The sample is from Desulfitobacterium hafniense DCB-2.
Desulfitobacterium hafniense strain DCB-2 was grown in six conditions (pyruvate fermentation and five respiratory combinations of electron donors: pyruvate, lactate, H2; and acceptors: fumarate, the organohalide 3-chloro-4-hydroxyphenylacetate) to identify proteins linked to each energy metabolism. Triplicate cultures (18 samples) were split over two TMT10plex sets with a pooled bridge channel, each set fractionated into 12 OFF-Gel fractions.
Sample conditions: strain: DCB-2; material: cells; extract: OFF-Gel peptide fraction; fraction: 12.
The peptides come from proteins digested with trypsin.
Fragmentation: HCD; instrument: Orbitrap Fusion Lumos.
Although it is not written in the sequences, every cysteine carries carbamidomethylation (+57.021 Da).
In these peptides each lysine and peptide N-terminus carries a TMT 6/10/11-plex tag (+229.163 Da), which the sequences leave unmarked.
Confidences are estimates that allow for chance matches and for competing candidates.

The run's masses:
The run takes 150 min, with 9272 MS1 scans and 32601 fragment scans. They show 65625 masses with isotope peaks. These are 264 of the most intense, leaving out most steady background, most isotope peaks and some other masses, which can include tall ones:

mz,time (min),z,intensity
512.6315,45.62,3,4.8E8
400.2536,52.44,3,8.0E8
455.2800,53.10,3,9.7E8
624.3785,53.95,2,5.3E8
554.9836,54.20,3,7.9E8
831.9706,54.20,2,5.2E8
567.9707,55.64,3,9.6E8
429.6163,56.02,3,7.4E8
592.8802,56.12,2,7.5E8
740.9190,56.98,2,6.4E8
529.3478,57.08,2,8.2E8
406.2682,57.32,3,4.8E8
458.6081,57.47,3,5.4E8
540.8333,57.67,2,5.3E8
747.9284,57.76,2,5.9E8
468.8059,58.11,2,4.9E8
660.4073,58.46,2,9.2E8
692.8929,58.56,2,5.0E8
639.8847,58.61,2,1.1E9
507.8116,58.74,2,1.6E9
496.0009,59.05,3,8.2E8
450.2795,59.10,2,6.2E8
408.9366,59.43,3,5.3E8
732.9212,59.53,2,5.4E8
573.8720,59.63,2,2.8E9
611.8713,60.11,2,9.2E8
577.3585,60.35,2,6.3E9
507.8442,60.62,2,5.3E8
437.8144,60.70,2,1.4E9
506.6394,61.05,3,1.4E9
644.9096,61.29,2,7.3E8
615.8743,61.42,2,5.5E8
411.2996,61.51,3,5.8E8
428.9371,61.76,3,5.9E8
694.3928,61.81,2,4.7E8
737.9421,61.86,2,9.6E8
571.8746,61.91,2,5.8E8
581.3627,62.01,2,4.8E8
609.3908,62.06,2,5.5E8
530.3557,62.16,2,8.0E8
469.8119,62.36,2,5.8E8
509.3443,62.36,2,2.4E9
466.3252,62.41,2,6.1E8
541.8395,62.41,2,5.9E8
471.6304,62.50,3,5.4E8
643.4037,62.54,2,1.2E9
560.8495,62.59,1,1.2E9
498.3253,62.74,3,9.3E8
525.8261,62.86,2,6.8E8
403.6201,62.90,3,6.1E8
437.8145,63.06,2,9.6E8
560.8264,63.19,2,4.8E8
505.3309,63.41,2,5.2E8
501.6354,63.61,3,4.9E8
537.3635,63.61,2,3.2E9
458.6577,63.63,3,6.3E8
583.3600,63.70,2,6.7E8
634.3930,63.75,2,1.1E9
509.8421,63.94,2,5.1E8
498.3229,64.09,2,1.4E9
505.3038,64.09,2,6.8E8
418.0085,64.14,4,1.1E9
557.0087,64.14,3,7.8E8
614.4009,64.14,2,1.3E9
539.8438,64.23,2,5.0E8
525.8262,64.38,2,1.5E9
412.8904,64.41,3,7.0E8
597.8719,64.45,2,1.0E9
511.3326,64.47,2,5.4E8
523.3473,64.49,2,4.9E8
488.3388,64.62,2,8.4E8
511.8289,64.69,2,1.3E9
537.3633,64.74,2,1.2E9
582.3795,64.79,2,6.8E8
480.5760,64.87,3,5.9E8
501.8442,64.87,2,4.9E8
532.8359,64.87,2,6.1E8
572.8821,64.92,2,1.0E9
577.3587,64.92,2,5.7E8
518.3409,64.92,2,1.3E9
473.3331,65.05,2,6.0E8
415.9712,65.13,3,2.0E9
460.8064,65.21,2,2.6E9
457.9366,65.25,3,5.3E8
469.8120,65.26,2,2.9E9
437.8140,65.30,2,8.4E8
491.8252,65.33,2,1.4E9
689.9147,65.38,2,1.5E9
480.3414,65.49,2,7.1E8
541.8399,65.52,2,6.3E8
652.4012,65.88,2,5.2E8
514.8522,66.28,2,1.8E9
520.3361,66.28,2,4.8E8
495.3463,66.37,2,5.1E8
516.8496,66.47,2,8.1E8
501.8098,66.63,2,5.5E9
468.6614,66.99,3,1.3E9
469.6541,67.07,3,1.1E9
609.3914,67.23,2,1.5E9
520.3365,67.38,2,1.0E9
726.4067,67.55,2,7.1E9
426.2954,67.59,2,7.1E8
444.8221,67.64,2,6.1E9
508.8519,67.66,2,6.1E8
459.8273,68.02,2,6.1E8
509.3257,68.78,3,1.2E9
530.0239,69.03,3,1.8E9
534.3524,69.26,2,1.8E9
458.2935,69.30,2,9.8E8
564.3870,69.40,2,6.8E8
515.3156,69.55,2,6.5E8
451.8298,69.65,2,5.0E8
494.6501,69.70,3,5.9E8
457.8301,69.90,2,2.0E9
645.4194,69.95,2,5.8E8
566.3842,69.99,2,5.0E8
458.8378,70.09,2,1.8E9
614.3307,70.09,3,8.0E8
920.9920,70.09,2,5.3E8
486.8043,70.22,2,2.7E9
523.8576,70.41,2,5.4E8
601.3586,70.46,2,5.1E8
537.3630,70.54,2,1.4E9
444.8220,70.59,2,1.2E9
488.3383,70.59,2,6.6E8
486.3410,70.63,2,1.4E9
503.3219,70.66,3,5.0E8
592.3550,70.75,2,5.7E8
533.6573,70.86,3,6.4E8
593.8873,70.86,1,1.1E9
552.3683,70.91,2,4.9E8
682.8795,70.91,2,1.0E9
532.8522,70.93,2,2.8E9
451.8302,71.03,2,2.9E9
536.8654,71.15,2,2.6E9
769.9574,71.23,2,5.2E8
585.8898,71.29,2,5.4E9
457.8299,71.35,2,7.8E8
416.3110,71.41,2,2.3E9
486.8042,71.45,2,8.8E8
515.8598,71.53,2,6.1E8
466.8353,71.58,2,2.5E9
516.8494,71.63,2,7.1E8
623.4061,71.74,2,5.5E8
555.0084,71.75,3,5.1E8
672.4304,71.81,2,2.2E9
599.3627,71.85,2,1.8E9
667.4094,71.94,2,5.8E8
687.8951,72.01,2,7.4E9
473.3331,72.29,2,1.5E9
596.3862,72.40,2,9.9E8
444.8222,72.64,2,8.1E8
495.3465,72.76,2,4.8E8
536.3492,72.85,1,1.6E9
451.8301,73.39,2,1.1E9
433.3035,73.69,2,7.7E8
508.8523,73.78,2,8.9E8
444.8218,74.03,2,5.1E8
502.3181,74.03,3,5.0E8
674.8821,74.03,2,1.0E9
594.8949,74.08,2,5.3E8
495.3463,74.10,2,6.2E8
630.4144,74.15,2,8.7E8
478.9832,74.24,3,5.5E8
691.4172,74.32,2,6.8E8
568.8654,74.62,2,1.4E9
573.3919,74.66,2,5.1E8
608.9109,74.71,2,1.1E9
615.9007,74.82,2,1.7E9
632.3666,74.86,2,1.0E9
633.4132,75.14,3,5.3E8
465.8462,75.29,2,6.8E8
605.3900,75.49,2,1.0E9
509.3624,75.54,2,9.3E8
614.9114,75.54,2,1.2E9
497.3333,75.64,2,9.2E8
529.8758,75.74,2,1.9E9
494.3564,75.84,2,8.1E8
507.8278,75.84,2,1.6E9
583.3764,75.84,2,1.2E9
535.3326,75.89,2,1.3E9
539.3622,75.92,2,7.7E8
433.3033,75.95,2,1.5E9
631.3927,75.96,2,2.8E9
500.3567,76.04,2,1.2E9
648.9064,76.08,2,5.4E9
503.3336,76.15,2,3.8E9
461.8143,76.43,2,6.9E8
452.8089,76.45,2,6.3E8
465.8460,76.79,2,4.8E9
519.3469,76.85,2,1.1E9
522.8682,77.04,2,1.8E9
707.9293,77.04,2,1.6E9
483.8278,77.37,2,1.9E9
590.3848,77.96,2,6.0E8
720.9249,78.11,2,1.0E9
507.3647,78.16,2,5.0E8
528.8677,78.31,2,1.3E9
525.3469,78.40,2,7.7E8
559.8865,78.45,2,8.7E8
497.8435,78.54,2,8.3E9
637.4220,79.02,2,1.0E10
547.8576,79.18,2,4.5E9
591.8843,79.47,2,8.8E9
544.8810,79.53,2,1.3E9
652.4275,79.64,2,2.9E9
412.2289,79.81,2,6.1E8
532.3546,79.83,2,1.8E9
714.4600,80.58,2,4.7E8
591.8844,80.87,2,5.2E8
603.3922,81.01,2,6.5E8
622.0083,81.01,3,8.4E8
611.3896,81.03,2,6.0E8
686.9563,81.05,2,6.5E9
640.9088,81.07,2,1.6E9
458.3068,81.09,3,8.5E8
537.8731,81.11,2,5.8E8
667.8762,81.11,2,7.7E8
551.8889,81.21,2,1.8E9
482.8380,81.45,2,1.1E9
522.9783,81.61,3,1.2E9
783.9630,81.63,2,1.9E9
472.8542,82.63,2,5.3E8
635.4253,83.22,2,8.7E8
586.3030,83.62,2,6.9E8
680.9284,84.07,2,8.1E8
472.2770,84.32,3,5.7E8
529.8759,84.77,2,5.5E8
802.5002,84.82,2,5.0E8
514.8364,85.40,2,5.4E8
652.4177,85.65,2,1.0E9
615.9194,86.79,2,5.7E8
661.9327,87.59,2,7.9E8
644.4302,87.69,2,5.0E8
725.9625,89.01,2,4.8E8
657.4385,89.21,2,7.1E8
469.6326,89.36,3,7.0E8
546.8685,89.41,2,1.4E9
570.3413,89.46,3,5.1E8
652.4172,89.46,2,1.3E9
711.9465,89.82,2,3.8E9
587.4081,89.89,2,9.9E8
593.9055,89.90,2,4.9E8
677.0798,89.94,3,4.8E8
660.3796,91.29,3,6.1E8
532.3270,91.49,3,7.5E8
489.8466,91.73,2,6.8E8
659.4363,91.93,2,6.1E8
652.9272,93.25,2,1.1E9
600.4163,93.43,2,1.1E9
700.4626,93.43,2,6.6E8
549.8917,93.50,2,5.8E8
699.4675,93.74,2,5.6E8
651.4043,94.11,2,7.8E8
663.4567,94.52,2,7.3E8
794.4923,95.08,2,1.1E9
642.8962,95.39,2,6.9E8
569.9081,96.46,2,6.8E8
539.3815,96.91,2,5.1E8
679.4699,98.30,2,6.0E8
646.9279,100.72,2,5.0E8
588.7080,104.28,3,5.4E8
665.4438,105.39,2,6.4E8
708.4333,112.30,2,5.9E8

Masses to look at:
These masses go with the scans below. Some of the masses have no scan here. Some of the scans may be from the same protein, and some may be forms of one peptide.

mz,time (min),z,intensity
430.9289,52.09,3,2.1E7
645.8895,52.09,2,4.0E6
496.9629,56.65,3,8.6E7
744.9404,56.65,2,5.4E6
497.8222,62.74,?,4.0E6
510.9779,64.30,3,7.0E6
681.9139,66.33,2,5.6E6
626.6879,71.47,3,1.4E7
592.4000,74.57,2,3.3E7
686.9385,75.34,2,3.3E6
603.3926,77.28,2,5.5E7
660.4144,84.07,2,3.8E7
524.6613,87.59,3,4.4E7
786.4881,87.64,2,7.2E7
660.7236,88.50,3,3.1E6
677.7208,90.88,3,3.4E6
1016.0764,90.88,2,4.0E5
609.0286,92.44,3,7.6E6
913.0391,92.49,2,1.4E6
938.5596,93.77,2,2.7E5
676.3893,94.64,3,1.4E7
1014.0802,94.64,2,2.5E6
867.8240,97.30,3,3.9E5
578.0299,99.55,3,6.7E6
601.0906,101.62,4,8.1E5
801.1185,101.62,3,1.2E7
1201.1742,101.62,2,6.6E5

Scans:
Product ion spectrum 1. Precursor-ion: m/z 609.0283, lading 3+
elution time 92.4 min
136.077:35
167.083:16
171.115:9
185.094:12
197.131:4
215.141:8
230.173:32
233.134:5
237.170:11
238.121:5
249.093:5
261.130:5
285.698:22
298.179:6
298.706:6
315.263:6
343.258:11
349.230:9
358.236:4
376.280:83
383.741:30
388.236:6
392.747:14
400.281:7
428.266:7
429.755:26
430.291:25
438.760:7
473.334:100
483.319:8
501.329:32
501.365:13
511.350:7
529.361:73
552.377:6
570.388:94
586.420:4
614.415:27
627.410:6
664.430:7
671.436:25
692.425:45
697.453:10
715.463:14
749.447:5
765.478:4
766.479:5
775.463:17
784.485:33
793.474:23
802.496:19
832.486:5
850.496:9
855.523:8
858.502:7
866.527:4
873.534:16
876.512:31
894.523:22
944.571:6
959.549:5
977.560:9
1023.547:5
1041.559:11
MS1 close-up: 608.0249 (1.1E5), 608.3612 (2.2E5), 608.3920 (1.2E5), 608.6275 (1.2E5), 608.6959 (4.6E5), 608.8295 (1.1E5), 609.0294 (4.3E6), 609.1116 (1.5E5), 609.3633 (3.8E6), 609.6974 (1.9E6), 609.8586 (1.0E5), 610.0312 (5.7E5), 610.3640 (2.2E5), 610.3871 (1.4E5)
Peak assignments: 376.280 y1, 473.334 y2, 237.170 y2^2+, 570.388 y3, 285.698 y3^2+, 671.436 y4, 343.258 b1, 430.291 b2, 529.361 b3, 692.425 b4, 793.474 b5, 894.523 b6, 1041.559 b7, 552.377 y3-18, 511.350 b3-18, 775.463 b5-18, 876.512 b6-18, 977.560 b7-64, 1023.547 b7-18, 315.263 a1, 501.365 a3, 664.430 a4, 765.478 a5, 866.527 a6, 197.131 IT-18 internal, 215.141 IT internal, 233.134 M(ox)I-28 internal, 249.093 TM(ox) internal, 261.130 M(ox)I internal, 136.077 immonium Y, 230.173 intact tag
Proposed peptide: LSVYTTM(ox)ITPPK
P(correct): 99%

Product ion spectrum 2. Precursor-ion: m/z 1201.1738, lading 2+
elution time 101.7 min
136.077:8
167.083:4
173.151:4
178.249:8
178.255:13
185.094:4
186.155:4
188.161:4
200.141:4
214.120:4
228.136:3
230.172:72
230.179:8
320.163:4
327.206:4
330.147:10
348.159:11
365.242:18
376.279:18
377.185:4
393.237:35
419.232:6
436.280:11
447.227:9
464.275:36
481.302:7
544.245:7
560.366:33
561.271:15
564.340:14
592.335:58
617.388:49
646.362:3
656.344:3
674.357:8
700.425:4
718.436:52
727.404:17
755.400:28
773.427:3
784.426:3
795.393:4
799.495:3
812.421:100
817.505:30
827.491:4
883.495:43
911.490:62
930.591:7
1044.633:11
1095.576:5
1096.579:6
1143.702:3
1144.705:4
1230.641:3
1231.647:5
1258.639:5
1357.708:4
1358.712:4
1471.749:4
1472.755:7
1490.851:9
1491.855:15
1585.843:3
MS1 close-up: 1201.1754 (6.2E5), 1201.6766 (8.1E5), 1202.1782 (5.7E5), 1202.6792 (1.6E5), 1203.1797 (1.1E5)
Peak assignments: 376.279 y1, 560.366 y3, 617.388 y4, 718.436 y5, 817.505 y6, 930.591 y7, 1044.633 y8, 1143.702 y9, 1490.851 y12, 393.237 b1, 464.275 b2, 592.335 b3, 755.400 b4, 812.421 b5, 911.490 b6, 1095.576 b8, 1258.639 b9, 1357.708 b10, 1471.749 b11, 700.425 y5-18, 799.495 y6-18, 795.393 b5-17, 365.242 a1, 436.280 a2, 564.340 a3, 727.404 a4, 784.426 a5, 883.495 a6, 1230.641 a9, 167.083 PS-18 internal, 185.094 PS internal, 200.141 NI-28 internal, 214.120 VN internal, 228.136 NI internal, 320.163 YGV internal, 327.206 VNI internal, 330.147 PSY-18 internal, 348.159 PSY internal, 377.185 YVN internal, 447.227 VPSY internal, 561.271 PSYVN internal, 674.357 PSYVNI internal, 136.077 immonium Y, 230.172 intact tag, 1096.579 b8 isotope, 1144.705 y9 isotope, 1358.712 b10 isotope, 1491.855 y12 isotope
Proposed peptide: YAQYGVPSYVNIVTGPSK
P(correct): 99%

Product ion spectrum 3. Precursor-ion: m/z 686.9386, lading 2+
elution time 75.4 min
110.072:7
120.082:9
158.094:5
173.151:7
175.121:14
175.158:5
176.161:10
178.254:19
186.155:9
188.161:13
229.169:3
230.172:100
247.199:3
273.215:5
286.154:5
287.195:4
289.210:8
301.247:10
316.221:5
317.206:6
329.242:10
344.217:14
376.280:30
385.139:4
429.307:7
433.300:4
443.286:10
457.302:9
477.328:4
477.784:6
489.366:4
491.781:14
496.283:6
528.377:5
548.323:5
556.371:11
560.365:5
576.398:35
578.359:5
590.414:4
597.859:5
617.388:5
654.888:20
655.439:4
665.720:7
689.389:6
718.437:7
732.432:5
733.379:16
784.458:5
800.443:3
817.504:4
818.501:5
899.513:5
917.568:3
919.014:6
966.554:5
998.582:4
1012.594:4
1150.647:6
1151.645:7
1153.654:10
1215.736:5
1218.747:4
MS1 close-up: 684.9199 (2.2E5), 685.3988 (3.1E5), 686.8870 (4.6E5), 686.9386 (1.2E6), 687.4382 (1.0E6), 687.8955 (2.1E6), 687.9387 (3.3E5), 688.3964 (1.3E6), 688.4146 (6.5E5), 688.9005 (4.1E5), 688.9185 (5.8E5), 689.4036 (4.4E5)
Against scan 2, the neutral mass is about 1028.47 Da lighter. Shared peaks include scan 2's y1, y3, y4, y5 and y6. Moved by the same mass: that scan's b10 to 329.242 (b1 here), b11 to 443.286 (b2 here).
Peak assignments: 376.280 y1, 560.365 y3, 617.388 y4, 718.437 y5, 817.504 y6, 329.242 b1, 443.286 b2, 556.371 b3, 655.439 b4, 301.247 a1, 528.377 a3, 230.172 intact tag
Proposed peptide: VNIVTGPSK
P(correct): 99%

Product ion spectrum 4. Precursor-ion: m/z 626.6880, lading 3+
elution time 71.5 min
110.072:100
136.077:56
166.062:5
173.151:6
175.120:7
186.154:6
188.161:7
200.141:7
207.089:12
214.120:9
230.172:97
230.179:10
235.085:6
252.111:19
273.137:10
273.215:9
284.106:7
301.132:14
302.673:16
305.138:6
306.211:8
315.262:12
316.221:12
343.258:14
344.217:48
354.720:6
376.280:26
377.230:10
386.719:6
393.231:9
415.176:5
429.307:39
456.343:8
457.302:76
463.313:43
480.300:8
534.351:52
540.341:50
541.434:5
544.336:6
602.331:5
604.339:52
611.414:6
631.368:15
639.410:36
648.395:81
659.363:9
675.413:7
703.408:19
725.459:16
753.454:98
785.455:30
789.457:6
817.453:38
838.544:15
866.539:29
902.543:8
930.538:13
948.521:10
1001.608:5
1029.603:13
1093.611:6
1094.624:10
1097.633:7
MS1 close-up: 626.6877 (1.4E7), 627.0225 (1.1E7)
Peak assignments: 376.280 y1, 463.313 y2, 534.351 y3, 648.395 y4, 785.455 y5, 393.231 y5^2+, 948.521 y6, 344.217 b1, 457.302 b2, 604.339 b3, 703.408 b4, 817.453 b5, 930.538 b6, 1093.611 b7, 631.368 y4-17, 540.341 b3-64, 639.410 b4-64, 753.454 b5-64, 866.539 b6-64, 1029.603 b7-64, 316.221 a1, 429.307 a2, 675.413 a4, 789.457 a5, 902.543 a6, 214.120 VN internal, 252.111 HN internal, 273.137 YH-28 internal, 301.132 YH internal, 415.176 YHN internal, 110.072 immonium H, 136.077 immonium Y, 230.172 intact tag
Proposed peptide: NIM(ox)VNIYHNASK
P(correct): 99%

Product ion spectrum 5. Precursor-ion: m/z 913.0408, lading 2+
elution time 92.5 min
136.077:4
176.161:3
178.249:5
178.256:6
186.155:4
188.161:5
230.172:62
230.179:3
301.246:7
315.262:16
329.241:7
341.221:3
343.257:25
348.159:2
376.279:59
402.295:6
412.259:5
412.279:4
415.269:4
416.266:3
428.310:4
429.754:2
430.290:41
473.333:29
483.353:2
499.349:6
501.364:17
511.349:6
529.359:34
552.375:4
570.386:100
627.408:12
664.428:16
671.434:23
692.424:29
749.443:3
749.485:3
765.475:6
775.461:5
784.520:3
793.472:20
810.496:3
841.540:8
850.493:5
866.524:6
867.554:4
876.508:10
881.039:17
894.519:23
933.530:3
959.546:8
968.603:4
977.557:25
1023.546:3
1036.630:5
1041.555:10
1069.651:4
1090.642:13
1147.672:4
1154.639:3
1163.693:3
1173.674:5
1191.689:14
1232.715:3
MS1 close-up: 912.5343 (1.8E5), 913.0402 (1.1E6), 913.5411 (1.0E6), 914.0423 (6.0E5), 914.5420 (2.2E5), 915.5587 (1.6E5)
The same neutral mass as scan 1, in a different charge state and at about the same time. The peaks in common include scan 1's b4, b5, b6, b7, y1, y2, y3 and y4.
Peak assignments: 376.279 y1, 473.333 y2, 570.386 y3, 671.434 y4, 784.520 y5, 343.257 b1, 430.290 b2, 529.359 b3, 692.424 b4, 793.472 b5, 894.519 b6, 1041.555 b7, 1154.639 b8, 552.375 y3-18, 867.554 y6-64, 968.603 y7-64, 1069.651 y8-64, 1232.715 y9-64, 412.279 b2-18, 511.349 b3-18, 775.461 b5-18, 876.508 b6-18, 977.557 b7-64, 1023.546 b7-18, 1090.642 b8-64, 1191.689 b9-64, 315.262 a1, 402.295 a2, 501.364 a3, 664.428 a4, 765.475 a5, 866.524 a6, 881.039 parent-64^2+, 136.077 immonium Y, 230.172 intact tag
Proposed peptide: LSVYTTM(ox)ITPPK
P(correct): 99%

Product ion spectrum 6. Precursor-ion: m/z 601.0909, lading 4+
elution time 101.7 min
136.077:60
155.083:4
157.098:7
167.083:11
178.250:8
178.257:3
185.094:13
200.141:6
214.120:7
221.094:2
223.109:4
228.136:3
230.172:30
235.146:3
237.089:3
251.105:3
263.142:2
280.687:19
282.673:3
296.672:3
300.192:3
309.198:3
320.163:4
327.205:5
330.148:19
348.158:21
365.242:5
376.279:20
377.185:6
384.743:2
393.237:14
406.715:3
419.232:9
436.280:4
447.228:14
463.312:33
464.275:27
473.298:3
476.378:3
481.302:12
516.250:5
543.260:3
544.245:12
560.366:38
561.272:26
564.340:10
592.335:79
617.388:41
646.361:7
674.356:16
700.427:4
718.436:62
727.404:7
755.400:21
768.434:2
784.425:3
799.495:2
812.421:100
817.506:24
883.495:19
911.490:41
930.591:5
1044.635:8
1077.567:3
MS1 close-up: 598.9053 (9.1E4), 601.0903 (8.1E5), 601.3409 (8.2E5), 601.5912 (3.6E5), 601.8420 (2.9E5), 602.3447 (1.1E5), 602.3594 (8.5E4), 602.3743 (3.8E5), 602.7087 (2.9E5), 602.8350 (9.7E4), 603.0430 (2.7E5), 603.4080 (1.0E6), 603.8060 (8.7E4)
Same neutral mass as scan 2, in a different charge state and at about the same time. Recurring here: scan 2's b6, y1, y3, y4, y5, y6, y7 and y8.
Peak assignments: 376.279 y1, 463.312 y2, 560.366 y3, 280.687 y3^2+, 617.388 y4, 309.198 y4^2+, 718.436 y5, 817.506 y6, 930.591 y7, 1044.635 y8, 393.237 b1, 464.275 b2, 592.335 b3, 755.400 b4, 812.421 b5, 911.490 b6, 300.192 y4-18^2+, 700.427 y5-18, 799.495 y6-18, 1077.567 b8-18, 365.242 a1, 436.280 a2, 564.340 a3, 727.404 a4, 784.425 a5, 883.495 a6, 155.083 GP internal, 157.098 GV internal, 167.083 PS-18 internal, 185.094 PS internal, 200.141 NI-28 internal, 214.120 VN internal, 221.094 YG internal, 223.109 SY-28 internal, 228.136 NI internal, 235.146 YV-28 internal, 251.105 SY internal, 263.142 YV internal, 320.163 YGV internal, 327.205 VNI internal, 330.148 PSY-18 internal, 348.158 PSY internal, 377.185 YVN internal, 447.228 VPSY internal, 561.272 PSYVN internal, 674.356 PSYVNI internal, 136.077 immonium Y, 230.172 intact tag
Proposed peptide: YAQYGVPSYVNIVTGPSK
P(correct): 99%

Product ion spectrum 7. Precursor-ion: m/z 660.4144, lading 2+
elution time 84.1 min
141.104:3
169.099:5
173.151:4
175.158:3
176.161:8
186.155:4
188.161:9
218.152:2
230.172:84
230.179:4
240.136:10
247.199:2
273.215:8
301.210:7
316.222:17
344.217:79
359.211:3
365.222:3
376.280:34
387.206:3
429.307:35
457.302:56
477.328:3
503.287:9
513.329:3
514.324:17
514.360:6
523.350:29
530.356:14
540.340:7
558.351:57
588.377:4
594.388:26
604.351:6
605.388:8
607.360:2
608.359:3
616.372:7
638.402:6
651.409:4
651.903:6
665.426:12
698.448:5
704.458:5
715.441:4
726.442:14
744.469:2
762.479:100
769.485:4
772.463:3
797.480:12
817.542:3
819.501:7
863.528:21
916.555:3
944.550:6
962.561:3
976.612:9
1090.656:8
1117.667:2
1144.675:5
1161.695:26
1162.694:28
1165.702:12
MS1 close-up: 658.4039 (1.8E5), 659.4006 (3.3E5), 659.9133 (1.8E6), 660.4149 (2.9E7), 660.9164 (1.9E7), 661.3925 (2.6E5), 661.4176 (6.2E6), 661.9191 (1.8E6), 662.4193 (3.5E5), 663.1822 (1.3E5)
Peak assignments: 376.280 y1, 523.350 y2, 594.388 y3, 665.426 y4, 762.479 y5, 863.528 y6, 976.612 y7, 344.217 b1, 457.302 b2, 558.351 b3, 726.442 b5, 797.480 b6, 944.550 b7, 540.340 b3-18, 316.222 a1, 429.307 a2, 530.356 a3, 698.448 a5, 769.485 a6, 916.555 a7, 651.409 parent-18^2+, 651.903 parent-17^2+, 141.104 PA-28 internal, 169.099 PA internal, 240.136 PAA internal, 387.206 PAAF internal, 230.172 intact tag
Proposed peptide: NLTPAAFK
P(correct): 99%

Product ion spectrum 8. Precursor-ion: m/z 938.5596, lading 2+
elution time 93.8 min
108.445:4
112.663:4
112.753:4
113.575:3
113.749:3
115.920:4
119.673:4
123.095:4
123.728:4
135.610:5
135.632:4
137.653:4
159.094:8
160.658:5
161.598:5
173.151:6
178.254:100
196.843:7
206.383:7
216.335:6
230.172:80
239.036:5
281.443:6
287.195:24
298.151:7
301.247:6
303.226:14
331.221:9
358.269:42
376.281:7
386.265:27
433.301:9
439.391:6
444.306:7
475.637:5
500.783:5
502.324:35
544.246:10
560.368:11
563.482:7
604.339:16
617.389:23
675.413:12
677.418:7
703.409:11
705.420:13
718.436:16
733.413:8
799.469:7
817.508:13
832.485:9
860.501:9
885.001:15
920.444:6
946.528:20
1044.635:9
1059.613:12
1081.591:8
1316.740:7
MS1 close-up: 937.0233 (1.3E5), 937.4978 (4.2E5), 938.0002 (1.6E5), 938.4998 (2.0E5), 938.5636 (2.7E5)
Compared with scan 3, the neutral mass is about 503.24 Da heavier. The peaks in common include that scan's y1, y3, y4, y5 and y6. Shifted by that mass: scan 3's b1 to 832.485 (b6 here), b2 to 946.528 (b7 here), b3 to 1059.613 (b8 here).
Peak assignments: 376.281 y1, 560.368 y3, 617.389 y4, 718.436 y5, 817.508 y6, 1044.635 y8, 287.195 b1, 386.265 b2, 733.413 b5, 832.485 b6, 946.528 b7, 1059.613 b8, 358.269 a2, 705.420 a5, 230.172 intact tag
Proposed peptide: GVPSYVNIVTGPSK
P(correct): 99%

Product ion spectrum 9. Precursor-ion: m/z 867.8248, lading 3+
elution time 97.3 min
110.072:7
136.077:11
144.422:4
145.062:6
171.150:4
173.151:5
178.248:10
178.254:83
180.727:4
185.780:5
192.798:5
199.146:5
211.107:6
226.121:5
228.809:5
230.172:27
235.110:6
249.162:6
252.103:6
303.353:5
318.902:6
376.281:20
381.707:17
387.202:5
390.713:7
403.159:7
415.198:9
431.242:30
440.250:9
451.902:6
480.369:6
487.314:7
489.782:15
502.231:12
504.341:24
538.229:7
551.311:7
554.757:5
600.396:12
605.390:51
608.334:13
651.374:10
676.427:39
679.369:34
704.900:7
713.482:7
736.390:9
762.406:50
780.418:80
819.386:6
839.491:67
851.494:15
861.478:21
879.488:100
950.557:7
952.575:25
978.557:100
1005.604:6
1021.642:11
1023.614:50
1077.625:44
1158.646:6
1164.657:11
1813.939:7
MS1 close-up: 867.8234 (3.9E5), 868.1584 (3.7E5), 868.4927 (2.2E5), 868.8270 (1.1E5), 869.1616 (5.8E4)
Peak assignments: 376.281 y1, 504.341 y2, 605.390 y3, 676.427 y4, 839.491 y5, 952.575 y6, 1023.614 y7, 551.311 b3, 608.334 b4, 679.369 b5, 780.418 b6, 879.488 b7, 978.557 b8, 1077.625 b9, 1164.657 b10, 487.314 y2-17, 1005.604 y7-18, 762.406 b6-18, 861.478 b7-18, 651.374 a5, 851.494 a7, 950.557 a8, 145.062 SG internal, 171.150 VV-28 internal, 199.146 VV internal, 235.110 FS internal, 136.077 immonium Y, 230.172 intact tag
Proposed peptide: SFSGATVVVSGSGNVAIYATQK
P(correct): 99%

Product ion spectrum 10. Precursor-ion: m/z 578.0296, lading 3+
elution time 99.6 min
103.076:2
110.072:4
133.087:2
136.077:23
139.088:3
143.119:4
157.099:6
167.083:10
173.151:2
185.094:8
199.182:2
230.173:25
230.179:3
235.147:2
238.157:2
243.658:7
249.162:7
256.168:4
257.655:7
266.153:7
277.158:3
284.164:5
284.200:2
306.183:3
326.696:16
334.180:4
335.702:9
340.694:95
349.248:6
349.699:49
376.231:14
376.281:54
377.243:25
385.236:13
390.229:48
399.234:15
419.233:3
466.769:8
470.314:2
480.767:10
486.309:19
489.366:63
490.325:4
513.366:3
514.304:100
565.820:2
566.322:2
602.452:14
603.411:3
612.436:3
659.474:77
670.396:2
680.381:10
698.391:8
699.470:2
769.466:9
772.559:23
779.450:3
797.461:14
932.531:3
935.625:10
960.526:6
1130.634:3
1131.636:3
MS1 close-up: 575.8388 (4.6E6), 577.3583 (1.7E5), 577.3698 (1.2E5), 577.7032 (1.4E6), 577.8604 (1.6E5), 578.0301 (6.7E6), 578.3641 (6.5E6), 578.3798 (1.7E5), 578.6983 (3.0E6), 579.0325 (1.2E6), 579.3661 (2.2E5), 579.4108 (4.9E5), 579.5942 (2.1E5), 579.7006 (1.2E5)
Peak assignments: 376.281 y1, 489.366 y2, 602.452 y3, 659.474 y4, 772.559 y5, 935.625 y6, 377.243 b1, 514.304 b2, 257.655 b2^2+, 306.183 b3^2+, 698.391 b4, 349.699 b4^2+, 797.461 b5, 399.234 b5^2+, 960.526 b6, 480.767 b6^2+, 1130.634 b8, 565.820 b8^2+, 680.381 b4-18, 340.694 b4-18^2+, 779.450 b5-18, 390.229 b5-18^2+, 349.248 a1, 486.309 a2, 670.396 a4, 769.466 a5, 932.531 a6, 157.099 PS-28 internal, 167.083 PS-18 internal, 185.094 PS internal, 249.162 YL-28 internal, 266.153 PSV-18 internal, 277.158 YL internal, 284.164 PSV internal, 284.200 LGI internal, 334.180 YLG internal, 376.231 VYL internal, 110.072 immonium H, 136.077 immonium Y, 230.173 intact tag, 566.322 b8^2+ isotope, 1131.636 b8 isotope
Proposed peptide: FHPSVYLGIIK
P(correct): 99%

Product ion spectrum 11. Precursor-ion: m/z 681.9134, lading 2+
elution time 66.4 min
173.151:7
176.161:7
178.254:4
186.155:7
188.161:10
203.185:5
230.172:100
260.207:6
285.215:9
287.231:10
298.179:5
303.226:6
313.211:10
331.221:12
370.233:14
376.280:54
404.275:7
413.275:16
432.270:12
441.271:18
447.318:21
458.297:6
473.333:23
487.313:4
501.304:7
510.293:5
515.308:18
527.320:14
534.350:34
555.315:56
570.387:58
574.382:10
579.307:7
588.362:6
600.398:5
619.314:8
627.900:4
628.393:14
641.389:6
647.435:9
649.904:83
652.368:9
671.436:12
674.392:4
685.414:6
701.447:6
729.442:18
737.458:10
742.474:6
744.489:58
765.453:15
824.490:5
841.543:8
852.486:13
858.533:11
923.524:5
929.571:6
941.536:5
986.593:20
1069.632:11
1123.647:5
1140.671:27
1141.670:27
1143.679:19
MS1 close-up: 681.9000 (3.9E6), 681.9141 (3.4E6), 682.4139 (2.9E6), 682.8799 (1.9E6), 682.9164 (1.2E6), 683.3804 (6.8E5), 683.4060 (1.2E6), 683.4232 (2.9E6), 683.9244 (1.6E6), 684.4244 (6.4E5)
Compared with scan 1, this peptide measures about 462.25 Da lighter. Shared peaks include scan 1's y1, y2, y3 and y4. Moved by the same mass: scan 1's b5 to 331.221 (b1 here), b6 to 432.270 (b2 here), b7 to 579.307 (b3 here).
Peak assignments: 376.280 y1, 473.333 y2, 570.387 y3, 671.436 y4, 331.221 b1, 432.270 b2, 579.307 b3, 515.308 b3-64, 628.393 b4-64, 729.442 b5-64, 303.226 a1, 404.275 a2, 230.172 intact tag
Proposed peptide: TTM(ox)ITPPK
P(correct): 99%

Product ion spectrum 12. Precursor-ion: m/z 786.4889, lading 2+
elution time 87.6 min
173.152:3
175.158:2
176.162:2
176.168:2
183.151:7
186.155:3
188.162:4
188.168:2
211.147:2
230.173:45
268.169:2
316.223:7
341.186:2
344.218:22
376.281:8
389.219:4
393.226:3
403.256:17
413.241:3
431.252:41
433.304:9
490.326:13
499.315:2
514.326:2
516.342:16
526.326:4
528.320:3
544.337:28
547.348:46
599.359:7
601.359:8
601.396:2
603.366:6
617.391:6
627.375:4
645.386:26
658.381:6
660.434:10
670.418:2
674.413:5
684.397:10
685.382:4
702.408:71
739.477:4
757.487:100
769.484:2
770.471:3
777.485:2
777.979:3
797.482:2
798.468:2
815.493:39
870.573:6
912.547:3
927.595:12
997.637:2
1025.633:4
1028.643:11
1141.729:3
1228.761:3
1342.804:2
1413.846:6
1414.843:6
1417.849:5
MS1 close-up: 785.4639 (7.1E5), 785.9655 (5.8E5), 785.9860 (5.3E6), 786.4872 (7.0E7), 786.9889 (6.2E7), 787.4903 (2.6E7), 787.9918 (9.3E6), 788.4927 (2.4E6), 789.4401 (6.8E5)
Peak assignments: 376.281 y1, 433.304 y2, 490.326 y3, 547.348 y4, 660.434 y5, 757.487 y6, 870.573 y7, 927.595 y8, 1028.643 y9, 1141.729 y10, 1228.761 y11, 344.218 b1, 431.252 b2, 544.337 b3, 645.386 b4, 702.408 b5, 815.493 b6, 912.547 b7, 1025.633 b8, 413.241 b2-18, 526.326 b3-18, 627.375 b4-18, 684.397 b5-18, 685.382 b5-17, 797.482 b6-18, 798.468 b6-17, 316.223 a1, 403.256 a2, 516.342 a3, 617.391 a4, 674.413 a5, 997.637 a8, 777.485 parent-18^2+, 777.979 parent-17^2+, 183.151 LP-28 internal, 211.147 LP internal, 268.169 GLP internal, 230.173 intact tag
Proposed peptide: NSLTGLPIGGGK
P(correct): 99%

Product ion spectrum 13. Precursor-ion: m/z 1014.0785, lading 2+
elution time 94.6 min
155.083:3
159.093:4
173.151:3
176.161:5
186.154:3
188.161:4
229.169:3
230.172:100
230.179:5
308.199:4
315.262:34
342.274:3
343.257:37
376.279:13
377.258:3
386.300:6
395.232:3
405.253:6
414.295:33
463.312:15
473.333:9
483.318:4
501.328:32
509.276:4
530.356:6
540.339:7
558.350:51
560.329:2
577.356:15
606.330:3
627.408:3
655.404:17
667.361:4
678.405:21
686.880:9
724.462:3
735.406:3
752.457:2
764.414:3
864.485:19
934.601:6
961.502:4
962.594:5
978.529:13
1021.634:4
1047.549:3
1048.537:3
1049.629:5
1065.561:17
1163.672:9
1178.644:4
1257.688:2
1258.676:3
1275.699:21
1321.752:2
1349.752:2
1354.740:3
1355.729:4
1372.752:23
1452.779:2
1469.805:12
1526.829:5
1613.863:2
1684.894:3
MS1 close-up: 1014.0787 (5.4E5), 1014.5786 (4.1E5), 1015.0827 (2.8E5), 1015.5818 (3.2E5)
Peak assignments: 376.279 y1, 463.312 y2, 577.356 y3, 678.405 y4, 864.485 y5, 978.529 y6, 1065.561 y7, 1178.644 y8, 1275.699 y9, 1372.752 y10, 686.880 y10^2+, 1469.805 y11, 735.406 y11^2+, 1526.829 y12, 1613.863 y13, 1684.894 y14, 343.257 b1, 414.295 b2, 501.328 b3, 558.350 b4, 655.404 b5, 752.457 b6, 962.594 b8, 1049.629 b9, 1163.672 b10, 1349.752 b11, 560.329 y3-17, 961.502 y6-17, 1047.549 y7-18, 1048.537 y7-17, 1257.688 y9-18, 1258.676 y9-17, 1354.740 y10-18, 1355.729 y10-17, 1452.779 y11-17, 483.318 b3-18, 540.339 b4-18, 315.262 a1, 386.300 a2, 473.333 a3, 530.356 a4, 627.408 a5, 724.462 a6, 934.601 a8, 1021.634 a9, 1321.752 a11, 155.083 GP internal, 308.199 PPL internal, 395.232 PPLS internal, 405.253 PPPL internal, 509.276 PPLSN internal, 606.330 PPPLSN internal, 159.093 immonium W, 230.172 intact tag
Proposed peptide: IASGPPPLSNWTNSK
P(correct): 99%

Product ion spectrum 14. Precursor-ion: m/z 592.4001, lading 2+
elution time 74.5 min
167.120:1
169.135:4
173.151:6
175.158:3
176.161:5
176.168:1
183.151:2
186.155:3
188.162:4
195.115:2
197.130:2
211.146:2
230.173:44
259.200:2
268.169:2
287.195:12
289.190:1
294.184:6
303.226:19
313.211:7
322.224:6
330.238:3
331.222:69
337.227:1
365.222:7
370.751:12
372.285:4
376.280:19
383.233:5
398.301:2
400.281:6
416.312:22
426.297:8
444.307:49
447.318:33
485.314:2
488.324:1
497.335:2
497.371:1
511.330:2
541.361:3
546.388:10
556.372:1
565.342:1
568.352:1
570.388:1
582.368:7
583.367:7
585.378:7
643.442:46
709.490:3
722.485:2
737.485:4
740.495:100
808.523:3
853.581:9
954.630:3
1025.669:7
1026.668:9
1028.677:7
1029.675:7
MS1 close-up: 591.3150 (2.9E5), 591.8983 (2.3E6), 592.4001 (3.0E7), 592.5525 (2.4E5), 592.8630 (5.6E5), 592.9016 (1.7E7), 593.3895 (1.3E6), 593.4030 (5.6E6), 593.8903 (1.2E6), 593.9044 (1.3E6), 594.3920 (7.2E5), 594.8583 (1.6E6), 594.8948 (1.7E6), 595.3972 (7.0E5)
Peak assignments: 376.280 y1, 447.318 y2, 546.388 y3, 643.442 y4, 322.224 y4^2+, 740.495 y5, 370.751 y5^2+, 853.581 y6, 331.222 b1, 444.307 b2, 541.361 b3, 737.485 b5, 808.523 b6, 426.297 b2-18, 303.226 a1, 416.312 a2, 709.490 a5, 167.120 PP-28 internal, 169.135 PV-28 internal, 183.151 LP-28 internal, 195.115 PP internal, 197.130 PV internal, 211.146 LP internal, 268.169 PVA internal, 294.184 PPV internal, 365.222 PPVA internal, 230.173 intact tag
Proposed peptide: TLPPVAK
P(correct): 99%

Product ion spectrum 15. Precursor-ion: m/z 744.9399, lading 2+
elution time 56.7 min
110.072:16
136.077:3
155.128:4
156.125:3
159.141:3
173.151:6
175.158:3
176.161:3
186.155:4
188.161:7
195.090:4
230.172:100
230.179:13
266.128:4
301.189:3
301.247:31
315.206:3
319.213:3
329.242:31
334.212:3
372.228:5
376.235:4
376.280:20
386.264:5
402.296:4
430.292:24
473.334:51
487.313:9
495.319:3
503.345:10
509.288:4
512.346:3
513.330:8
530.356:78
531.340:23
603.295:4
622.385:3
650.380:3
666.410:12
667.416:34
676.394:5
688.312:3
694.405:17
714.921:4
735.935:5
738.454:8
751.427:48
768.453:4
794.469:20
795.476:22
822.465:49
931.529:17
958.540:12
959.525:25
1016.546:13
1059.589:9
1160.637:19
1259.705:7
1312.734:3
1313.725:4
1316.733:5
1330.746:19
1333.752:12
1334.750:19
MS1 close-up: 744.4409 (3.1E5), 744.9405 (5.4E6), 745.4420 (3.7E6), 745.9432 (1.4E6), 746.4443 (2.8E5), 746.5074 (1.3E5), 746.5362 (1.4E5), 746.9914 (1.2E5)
Peak assignments: 376.280 y1, 473.334 y2, 530.356 y3, 667.416 y4, 738.454 y5, 795.476 y6, 958.540 y7, 1059.589 y8, 1160.637 y9, 329.242 b1, 430.292 b2, 531.340 b3, 694.405 b4, 751.427 b5, 822.465 b6, 959.525 b7, 1016.546 b8, 512.346 y3-18, 513.330 b3-18, 676.394 b4-18, 301.247 a1, 402.296 a2, 503.345 a3, 666.410 a4, 794.469 a6, 931.529 a7, 735.935 parent-18^2+, 195.090 HG internal, 266.128 GAH internal, 110.072 immonium H, 136.077 immonium Y, 230.172 intact tag
Proposed peptide: VTTYGAHGPK
P(correct): 99%

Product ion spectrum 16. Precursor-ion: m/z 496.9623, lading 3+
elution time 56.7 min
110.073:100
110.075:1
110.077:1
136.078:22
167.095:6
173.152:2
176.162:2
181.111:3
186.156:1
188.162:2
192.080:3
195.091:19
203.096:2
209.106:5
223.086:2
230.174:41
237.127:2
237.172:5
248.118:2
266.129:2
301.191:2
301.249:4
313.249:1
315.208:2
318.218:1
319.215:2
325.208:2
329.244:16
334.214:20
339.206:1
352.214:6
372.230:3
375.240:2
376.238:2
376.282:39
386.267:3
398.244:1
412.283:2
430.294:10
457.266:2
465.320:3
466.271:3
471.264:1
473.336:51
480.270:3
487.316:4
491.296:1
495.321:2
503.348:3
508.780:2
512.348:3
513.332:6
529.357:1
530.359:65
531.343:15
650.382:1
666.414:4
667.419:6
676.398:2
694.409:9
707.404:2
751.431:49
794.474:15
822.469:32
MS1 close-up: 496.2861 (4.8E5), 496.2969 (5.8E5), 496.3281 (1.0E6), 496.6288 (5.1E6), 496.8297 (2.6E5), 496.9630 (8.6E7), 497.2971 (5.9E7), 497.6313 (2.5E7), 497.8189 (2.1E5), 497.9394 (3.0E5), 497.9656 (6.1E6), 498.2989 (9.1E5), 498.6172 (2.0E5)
Same neutral mass as scan 15, in a different charge state and at about the same time. The peaks in common include that scan's b3, b4, b5, b6, y1, y2, y3 and y4.
Peak assignments: 376.282 y1, 473.336 y2, 237.172 y2^2+, 530.359 y3, 667.419 y4, 334.214 y4^2+, 398.244 y6^2+, 329.244 b1, 430.294 b2, 531.343 b3, 694.409 b4, 751.431 b5, 822.469 b6, 480.270 b7^2+, 508.780 b8^2+, 512.348 y3-18, 412.283 b2-18, 513.332 b3-18, 676.398 b4-18, 471.264 b7-18^2+, 301.249 a1, 503.348 a3, 666.414 a4, 794.474 a6, 167.095 HG-28 internal, 181.111 AH-28 internal, 195.091 HG internal, 209.106 AH internal, 266.129 GAH internal, 110.073 immonium H, 136.078 immonium Y, 230.174 intact tag
Proposed peptide: VTTYGAHGPK
P(correct): 99%

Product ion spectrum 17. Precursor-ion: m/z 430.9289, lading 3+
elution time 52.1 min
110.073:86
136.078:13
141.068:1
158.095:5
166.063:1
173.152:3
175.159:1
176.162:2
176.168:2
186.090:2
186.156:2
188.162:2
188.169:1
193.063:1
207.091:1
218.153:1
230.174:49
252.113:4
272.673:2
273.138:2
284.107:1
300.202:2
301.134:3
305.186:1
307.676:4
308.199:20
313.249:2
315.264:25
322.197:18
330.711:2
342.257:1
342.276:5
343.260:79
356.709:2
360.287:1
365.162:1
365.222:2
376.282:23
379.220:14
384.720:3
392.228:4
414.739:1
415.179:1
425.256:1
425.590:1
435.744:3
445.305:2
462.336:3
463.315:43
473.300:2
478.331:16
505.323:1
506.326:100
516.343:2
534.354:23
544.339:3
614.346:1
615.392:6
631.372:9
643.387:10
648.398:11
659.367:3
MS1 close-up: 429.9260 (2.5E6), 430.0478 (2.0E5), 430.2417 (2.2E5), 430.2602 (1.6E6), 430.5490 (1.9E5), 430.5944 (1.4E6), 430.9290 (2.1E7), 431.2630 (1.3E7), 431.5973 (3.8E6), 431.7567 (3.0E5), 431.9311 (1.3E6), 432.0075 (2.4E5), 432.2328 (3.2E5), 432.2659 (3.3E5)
Compared with scan 4, this peptide measures about 587.28 Da lighter. The peaks in common include scan 4's y1, y2, y3 and y4. Shifted by that mass: scan 4's b6 to 343.260 (b1 here), b7 to 506.326 (b2 here).
Peak assignments: 376.282 y1, 463.315 y2, 534.354 y3, 648.398 y4, 343.260 b1, 506.326 b2, 643.387 b3, 322.197 b3^2+, 379.220 b4^2+, 414.739 b5^2+, 445.305 y2-18, 516.343 y3-18, 631.372 y4-17, 384.720 y5-17^2+, 315.264 a1, 478.331 a2, 615.392 a3, 425.256 parent-17^3+, 158.095 NA-28 internal, 186.090 NA internal, 252.113 HN internal, 273.138 YH-28 internal, 301.134 YH internal, 415.179 YHN internal, 110.073 immonium H, 136.078 immonium Y, 230.174 intact tag, 425.590 parent-17^3+ isotope
Proposed peptide: IYHNASK
P(correct): 99%

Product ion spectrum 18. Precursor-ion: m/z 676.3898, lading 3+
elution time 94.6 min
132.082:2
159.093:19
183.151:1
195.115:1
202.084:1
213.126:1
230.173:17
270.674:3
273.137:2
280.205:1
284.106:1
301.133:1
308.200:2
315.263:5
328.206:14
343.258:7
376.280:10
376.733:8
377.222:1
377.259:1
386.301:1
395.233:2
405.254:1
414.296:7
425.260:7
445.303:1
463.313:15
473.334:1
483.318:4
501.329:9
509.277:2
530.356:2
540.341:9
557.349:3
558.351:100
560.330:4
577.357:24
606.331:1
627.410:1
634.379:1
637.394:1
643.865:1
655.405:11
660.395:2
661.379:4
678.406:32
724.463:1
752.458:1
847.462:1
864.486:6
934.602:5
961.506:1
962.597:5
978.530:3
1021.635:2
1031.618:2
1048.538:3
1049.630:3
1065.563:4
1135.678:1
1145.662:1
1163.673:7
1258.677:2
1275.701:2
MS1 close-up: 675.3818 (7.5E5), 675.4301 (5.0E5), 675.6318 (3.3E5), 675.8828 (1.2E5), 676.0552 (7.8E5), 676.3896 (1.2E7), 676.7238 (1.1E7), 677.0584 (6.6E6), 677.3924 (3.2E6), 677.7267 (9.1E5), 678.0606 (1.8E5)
Same neutral mass as scan 13, in a different charge state and at about the same time. The peaks in common include scan 13's y1, y2, y3, y4, y5, y6, y7 and y9.
Peak assignments: 376.280 y1, 463.313 y2, 577.357 y3, 678.406 y4, 864.486 y5, 978.530 y6, 1065.563 y7, 1275.701 y9, 343.258 b1, 414.296 b2, 501.329 b3, 558.351 b4, 655.405 b5, 752.458 b6, 962.597 b8, 1049.630 b9, 1163.673 b10, 445.303 y2-18, 560.330 y3-17, 660.395 y4-18, 661.379 y4-17, 847.462 y5-17, 961.506 y6-17, 1048.538 y7-17, 1258.677 y9-17, 483.318 b3-18, 540.341 b4-18, 637.394 b5-18, 1031.618 b9-18, 1145.662 b10-18, 315.263 a1, 386.301 a2, 473.334 a3, 530.356 a4, 627.410 a5, 724.463 a6, 934.602 a8, 1021.635 a9, 1135.678 a10, 195.115 PP internal, 202.084 SN internal, 273.137 NW-28 internal, 301.133 NW internal, 308.200 PPL internal, 395.233 PPLS internal, 405.254 PPPL internal, 509.277 PPLSN internal, 606.331 PPPLSN internal, 159.093 immonium W, 230.173 intact tag
Proposed peptide: IASGPPPLSNWTNSK
P(correct): 99%

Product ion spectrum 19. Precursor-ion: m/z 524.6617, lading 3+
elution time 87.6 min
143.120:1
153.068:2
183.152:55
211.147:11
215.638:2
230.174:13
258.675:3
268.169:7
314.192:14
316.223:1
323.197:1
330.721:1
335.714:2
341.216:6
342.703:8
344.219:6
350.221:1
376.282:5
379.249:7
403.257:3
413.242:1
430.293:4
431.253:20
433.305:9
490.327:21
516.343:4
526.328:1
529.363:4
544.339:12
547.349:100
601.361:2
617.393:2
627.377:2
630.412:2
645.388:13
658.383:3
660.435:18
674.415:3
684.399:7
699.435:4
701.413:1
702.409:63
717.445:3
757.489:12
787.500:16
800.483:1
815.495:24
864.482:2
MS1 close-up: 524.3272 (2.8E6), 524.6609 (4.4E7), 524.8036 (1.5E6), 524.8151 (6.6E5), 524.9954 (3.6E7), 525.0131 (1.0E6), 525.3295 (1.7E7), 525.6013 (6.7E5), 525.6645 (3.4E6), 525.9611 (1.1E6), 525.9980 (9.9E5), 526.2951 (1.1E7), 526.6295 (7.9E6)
Same neutral mass as scan 12, at another charge and at about the same time. Recurring here: that scan's b5, b6, y1, y2, y3, y4, y5 and y6.
Peak assignments: 376.282 y1, 433.305 y2, 490.327 y3, 547.349 y4, 660.435 y5, 330.721 y5^2+, 757.489 y6, 379.249 y6^2+, 344.219 b1, 431.253 b2, 544.339 b3, 645.388 b4, 702.409 b5, 815.495 b6, 413.242 b2-18, 526.328 b3-18, 627.377 b4-18, 684.399 b5-18, 316.223 a1, 403.257 a2, 516.343 a3, 617.393 a4, 674.415 a5, 787.500 a6, 183.152 LP-28 internal, 211.147 LP internal, 268.169 GLP internal, 230.174 intact tag
Proposed peptide: NSLTGLPIGGGK
P(correct): 99%

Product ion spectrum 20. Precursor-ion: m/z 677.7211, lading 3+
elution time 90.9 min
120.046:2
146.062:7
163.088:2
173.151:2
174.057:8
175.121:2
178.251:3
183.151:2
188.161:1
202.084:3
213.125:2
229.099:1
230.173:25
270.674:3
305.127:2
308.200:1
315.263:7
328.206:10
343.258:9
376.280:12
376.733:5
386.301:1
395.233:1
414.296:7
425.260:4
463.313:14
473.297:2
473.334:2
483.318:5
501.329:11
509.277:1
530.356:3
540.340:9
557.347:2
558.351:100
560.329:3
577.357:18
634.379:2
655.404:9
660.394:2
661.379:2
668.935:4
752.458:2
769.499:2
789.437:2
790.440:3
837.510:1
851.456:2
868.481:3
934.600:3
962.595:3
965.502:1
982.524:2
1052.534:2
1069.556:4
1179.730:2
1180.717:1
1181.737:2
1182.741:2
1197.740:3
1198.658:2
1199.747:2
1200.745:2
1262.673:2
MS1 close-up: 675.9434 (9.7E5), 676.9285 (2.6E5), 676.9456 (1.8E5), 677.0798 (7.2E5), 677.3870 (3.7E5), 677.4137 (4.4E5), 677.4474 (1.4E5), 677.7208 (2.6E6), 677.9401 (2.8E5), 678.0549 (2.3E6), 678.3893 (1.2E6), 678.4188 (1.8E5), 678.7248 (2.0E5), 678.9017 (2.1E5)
Against scan 18, the neutral mass is about 3.99 Da heavier. Shared peaks include that scan's b3, b4, b5, b6, b8, y1, y2 and y3. Shifted by that mass: scan 18's y5 to 868.481, y6 to 982.524, y7 to 1069.556.
Peak assignments: 376.280 y1, 463.313 y2, 577.357 y3, 868.481 y5, 982.524 y6, 1069.556 y7, 343.258 b1, 414.296 b2, 501.329 b3, 558.351 b4, 655.404 b5, 752.458 b6, 962.595 b8, 560.329 y3-17, 660.394 y4-18, 661.379 y4-17, 851.456 y5-17, 965.502 y6-17, 1052.534 y7-17, 1262.673 y9-17, 483.318 b3-18, 540.340 b4-18, 315.263 a1, 386.301 a2, 473.334 a3, 530.356 a4, 934.600 a8, 202.084 SN internal, 305.127 NW(kyn) internal, 308.200 PPL internal, 395.233 PPLS internal, 509.277 PPLSN internal, 230.173 intact tag
Proposed peptide: IASGPPPLSNW(kyn)TNSK
P(correct): 90%

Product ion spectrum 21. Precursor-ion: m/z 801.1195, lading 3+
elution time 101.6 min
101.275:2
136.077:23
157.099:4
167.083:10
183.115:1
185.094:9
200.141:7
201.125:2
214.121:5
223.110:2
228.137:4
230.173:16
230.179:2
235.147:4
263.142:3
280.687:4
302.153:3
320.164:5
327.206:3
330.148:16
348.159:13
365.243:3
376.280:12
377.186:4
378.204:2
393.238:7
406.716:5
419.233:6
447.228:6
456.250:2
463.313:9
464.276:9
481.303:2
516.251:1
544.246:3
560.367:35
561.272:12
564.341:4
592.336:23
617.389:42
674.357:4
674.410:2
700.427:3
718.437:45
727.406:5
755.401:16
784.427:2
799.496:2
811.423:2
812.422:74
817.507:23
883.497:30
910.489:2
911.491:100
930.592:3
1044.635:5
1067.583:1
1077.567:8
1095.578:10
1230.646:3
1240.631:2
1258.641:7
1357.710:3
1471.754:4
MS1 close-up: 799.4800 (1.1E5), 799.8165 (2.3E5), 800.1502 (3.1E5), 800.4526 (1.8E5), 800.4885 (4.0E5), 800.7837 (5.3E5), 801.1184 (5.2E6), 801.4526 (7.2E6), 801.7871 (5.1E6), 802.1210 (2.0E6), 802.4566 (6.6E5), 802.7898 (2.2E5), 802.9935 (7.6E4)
Same neutral mass as scan 6, at another charge and at about the same time. The peaks in common include that scan's y2, y3, y3^2+, y4, y5, y6, y7 and y8.
Peak assignments: 376.280 y1, 463.313 y2, 560.367 y3, 280.687 y3^2+, 617.389 y4, 718.437 y5, 817.507 y6, 930.592 y7, 1044.635 y8, 393.238 b1, 464.276 b2, 592.336 b3, 755.401 b4, 812.422 b5, 911.491 b6, 1095.578 b8, 1258.641 b9, 1357.710 b10, 1471.754 b11, 700.427 y5-18, 799.496 y6-18, 1077.567 b8-18, 1240.631 b9-18, 365.243 a1, 564.341 a3, 727.406 a4, 784.427 a5, 883.497 a6, 1067.583 a8, 1230.646 a9, 157.099 GV internal, 167.083 PS-18 internal, 183.115 VT-18 internal, 185.094 PS internal, 200.141 NI-28 internal, 201.125 VT internal, 214.121 VN internal, 228.137 NI internal, 235.147 YV-28 internal, 263.142 YV internal, 320.164 YGV internal, 327.206 VNI internal, 330.148 PSY-18 internal, 348.159 PSY internal, 377.186 YVN internal, 447.228 VPSY internal, 561.272 PSYVN internal, 674.357 PSYVNI internal, 136.077 immonium Y, 230.173 intact tag
Proposed peptide: YAQYGVPSYVNIVTGPSK
P(correct): 99%

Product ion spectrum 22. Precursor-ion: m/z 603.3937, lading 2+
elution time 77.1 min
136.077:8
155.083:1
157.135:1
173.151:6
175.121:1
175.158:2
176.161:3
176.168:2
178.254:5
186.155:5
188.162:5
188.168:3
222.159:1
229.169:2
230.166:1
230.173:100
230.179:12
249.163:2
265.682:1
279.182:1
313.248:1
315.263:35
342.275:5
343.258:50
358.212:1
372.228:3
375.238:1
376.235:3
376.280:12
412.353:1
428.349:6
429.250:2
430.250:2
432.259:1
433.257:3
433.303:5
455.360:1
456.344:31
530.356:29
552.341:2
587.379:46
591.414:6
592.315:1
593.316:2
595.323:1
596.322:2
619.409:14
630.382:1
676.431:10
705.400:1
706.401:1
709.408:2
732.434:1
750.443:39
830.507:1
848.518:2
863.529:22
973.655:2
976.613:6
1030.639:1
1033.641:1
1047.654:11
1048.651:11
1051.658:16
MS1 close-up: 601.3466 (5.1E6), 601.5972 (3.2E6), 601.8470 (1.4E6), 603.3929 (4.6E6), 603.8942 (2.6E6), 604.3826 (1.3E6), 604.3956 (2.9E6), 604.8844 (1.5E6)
Peak assignments: 376.280 y1, 433.303 y2, 530.356 y3, 587.379 y4, 750.443 y5, 863.529 y6, 343.258 b1, 456.344 b2, 619.409 b3, 676.431 b4, 830.507 b6, 315.263 a1, 428.349 a2, 591.414 a3, 155.083 GP internal, 136.077 immonium Y, 230.173 intact tag
Proposed peptide: IIYGPGK
P(correct): 99%

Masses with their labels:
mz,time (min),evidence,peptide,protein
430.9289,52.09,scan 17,IYHNASK,Glutamate dehydrogenase (B8G0B1)
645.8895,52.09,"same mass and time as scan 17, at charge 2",IYHNASK,Glutamate dehydrogenase (B8G0B1)
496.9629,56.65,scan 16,VTTYGAHGPK,4Fe-4S ferredoxin-type domain-containing protein (B8FYL0)
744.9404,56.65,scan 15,VTTYGAHGPK,4Fe-4S ferredoxin-type domain-containing protein (B8FYL0)
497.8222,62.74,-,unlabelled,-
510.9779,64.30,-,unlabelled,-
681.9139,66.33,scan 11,TTM(ox)ITPPK,Iron-sulfur cluster binding protein (B8G1M6)
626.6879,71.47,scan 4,NIM(ox)VNIYHNASK,Glutamate dehydrogenase (B8G0B1)
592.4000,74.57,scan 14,TLPPVAK,Iron-sulfur cluster binding protein (B8G1M6)
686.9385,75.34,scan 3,VNIVTGPSK,4Fe-4S ferredoxin-type domain-containing protein (B8FYL0)
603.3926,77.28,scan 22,IIYGPGK,Glutamate dehydrogenase (B8G0B1)
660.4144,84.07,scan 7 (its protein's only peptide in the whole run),NLTPAAFK,DnaA N-terminal domain-containing protein (B8FRB2) (rests on one peptide)
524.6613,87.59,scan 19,NSLTGLPIGGGK,Glutamate dehydrogenase (B8G0B1)
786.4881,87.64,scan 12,NSLTGLPIGGGK,Glutamate dehydrogenase (B8G0B1)
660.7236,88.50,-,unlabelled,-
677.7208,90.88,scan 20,IASGPPPLSNW(kyn)TNSK,Iron-sulfur cluster binding protein (B8G1M6)
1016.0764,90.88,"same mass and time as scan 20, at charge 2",IASGPPPLSNW(kyn)TNSK,Iron-sulfur cluster binding protein (B8G1M6)
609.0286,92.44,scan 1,LSVYTTM(ox)ITPPK,Iron-sulfur cluster binding protein (B8G1M6)
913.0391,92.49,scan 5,LSVYTTM(ox)ITPPK,Iron-sulfur cluster binding protein (B8G1M6)
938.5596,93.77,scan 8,GVPSYVNIVTGPSK,4Fe-4S ferredoxin-type domain-containing protein (B8FYL0)
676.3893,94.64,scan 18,IASGPPPLSNWTNSK,Iron-sulfur cluster binding protein (B8G1M6)
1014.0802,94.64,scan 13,IASGPPPLSNWTNSK,Iron-sulfur cluster binding protein (B8G1M6)
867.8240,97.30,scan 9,SFSGATVVVSGSGNVAIYATQK,Glutamate dehydrogenase (B8G0B1)
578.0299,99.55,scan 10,FHPSVYLGIIK,Glutamate dehydrogenase (B8G0B1)
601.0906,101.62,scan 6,YAQYGVPSYVNIVTGPSK,4Fe-4S ferredoxin-type domain-containing protein (B8FYL0)
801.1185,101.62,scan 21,YAQYGVPSYVNIVTGPSK,4Fe-4S ferredoxin-type domain-containing protein (B8FYL0)
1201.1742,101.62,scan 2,YAQYGVPSYVNIVTGPSK,4Fe-4S ferredoxin-type domain-containing protein (B8FYL0)

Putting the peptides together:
- Scans 1, 5, 11, 13, 14, 18 and 20: 4 peptides of Iron-sulfur cluster binding protein (Dhaf_3260, B8G1M6). These scans cover residues 266-277 and 437-458 of its 480 residues.
- Scans 2, 3, 6, 8, 15, 16 and 21: 4 peptides of 4Fe-4S ferredoxin-type domain-containing protein (Dhaf_2910, B8FYL0). These scans cover residues 257-274 and 281-290 of its 400 residues.
- Scans 4, 9, 10, 12, 17, 19 and 22: 6 peptides of Glutamate dehydrogenase (Dhaf_4852, B8G0B1). These scans cover residues 94-104, 114-125, 226-247, 360-366 and 400-411 of its 444 residues.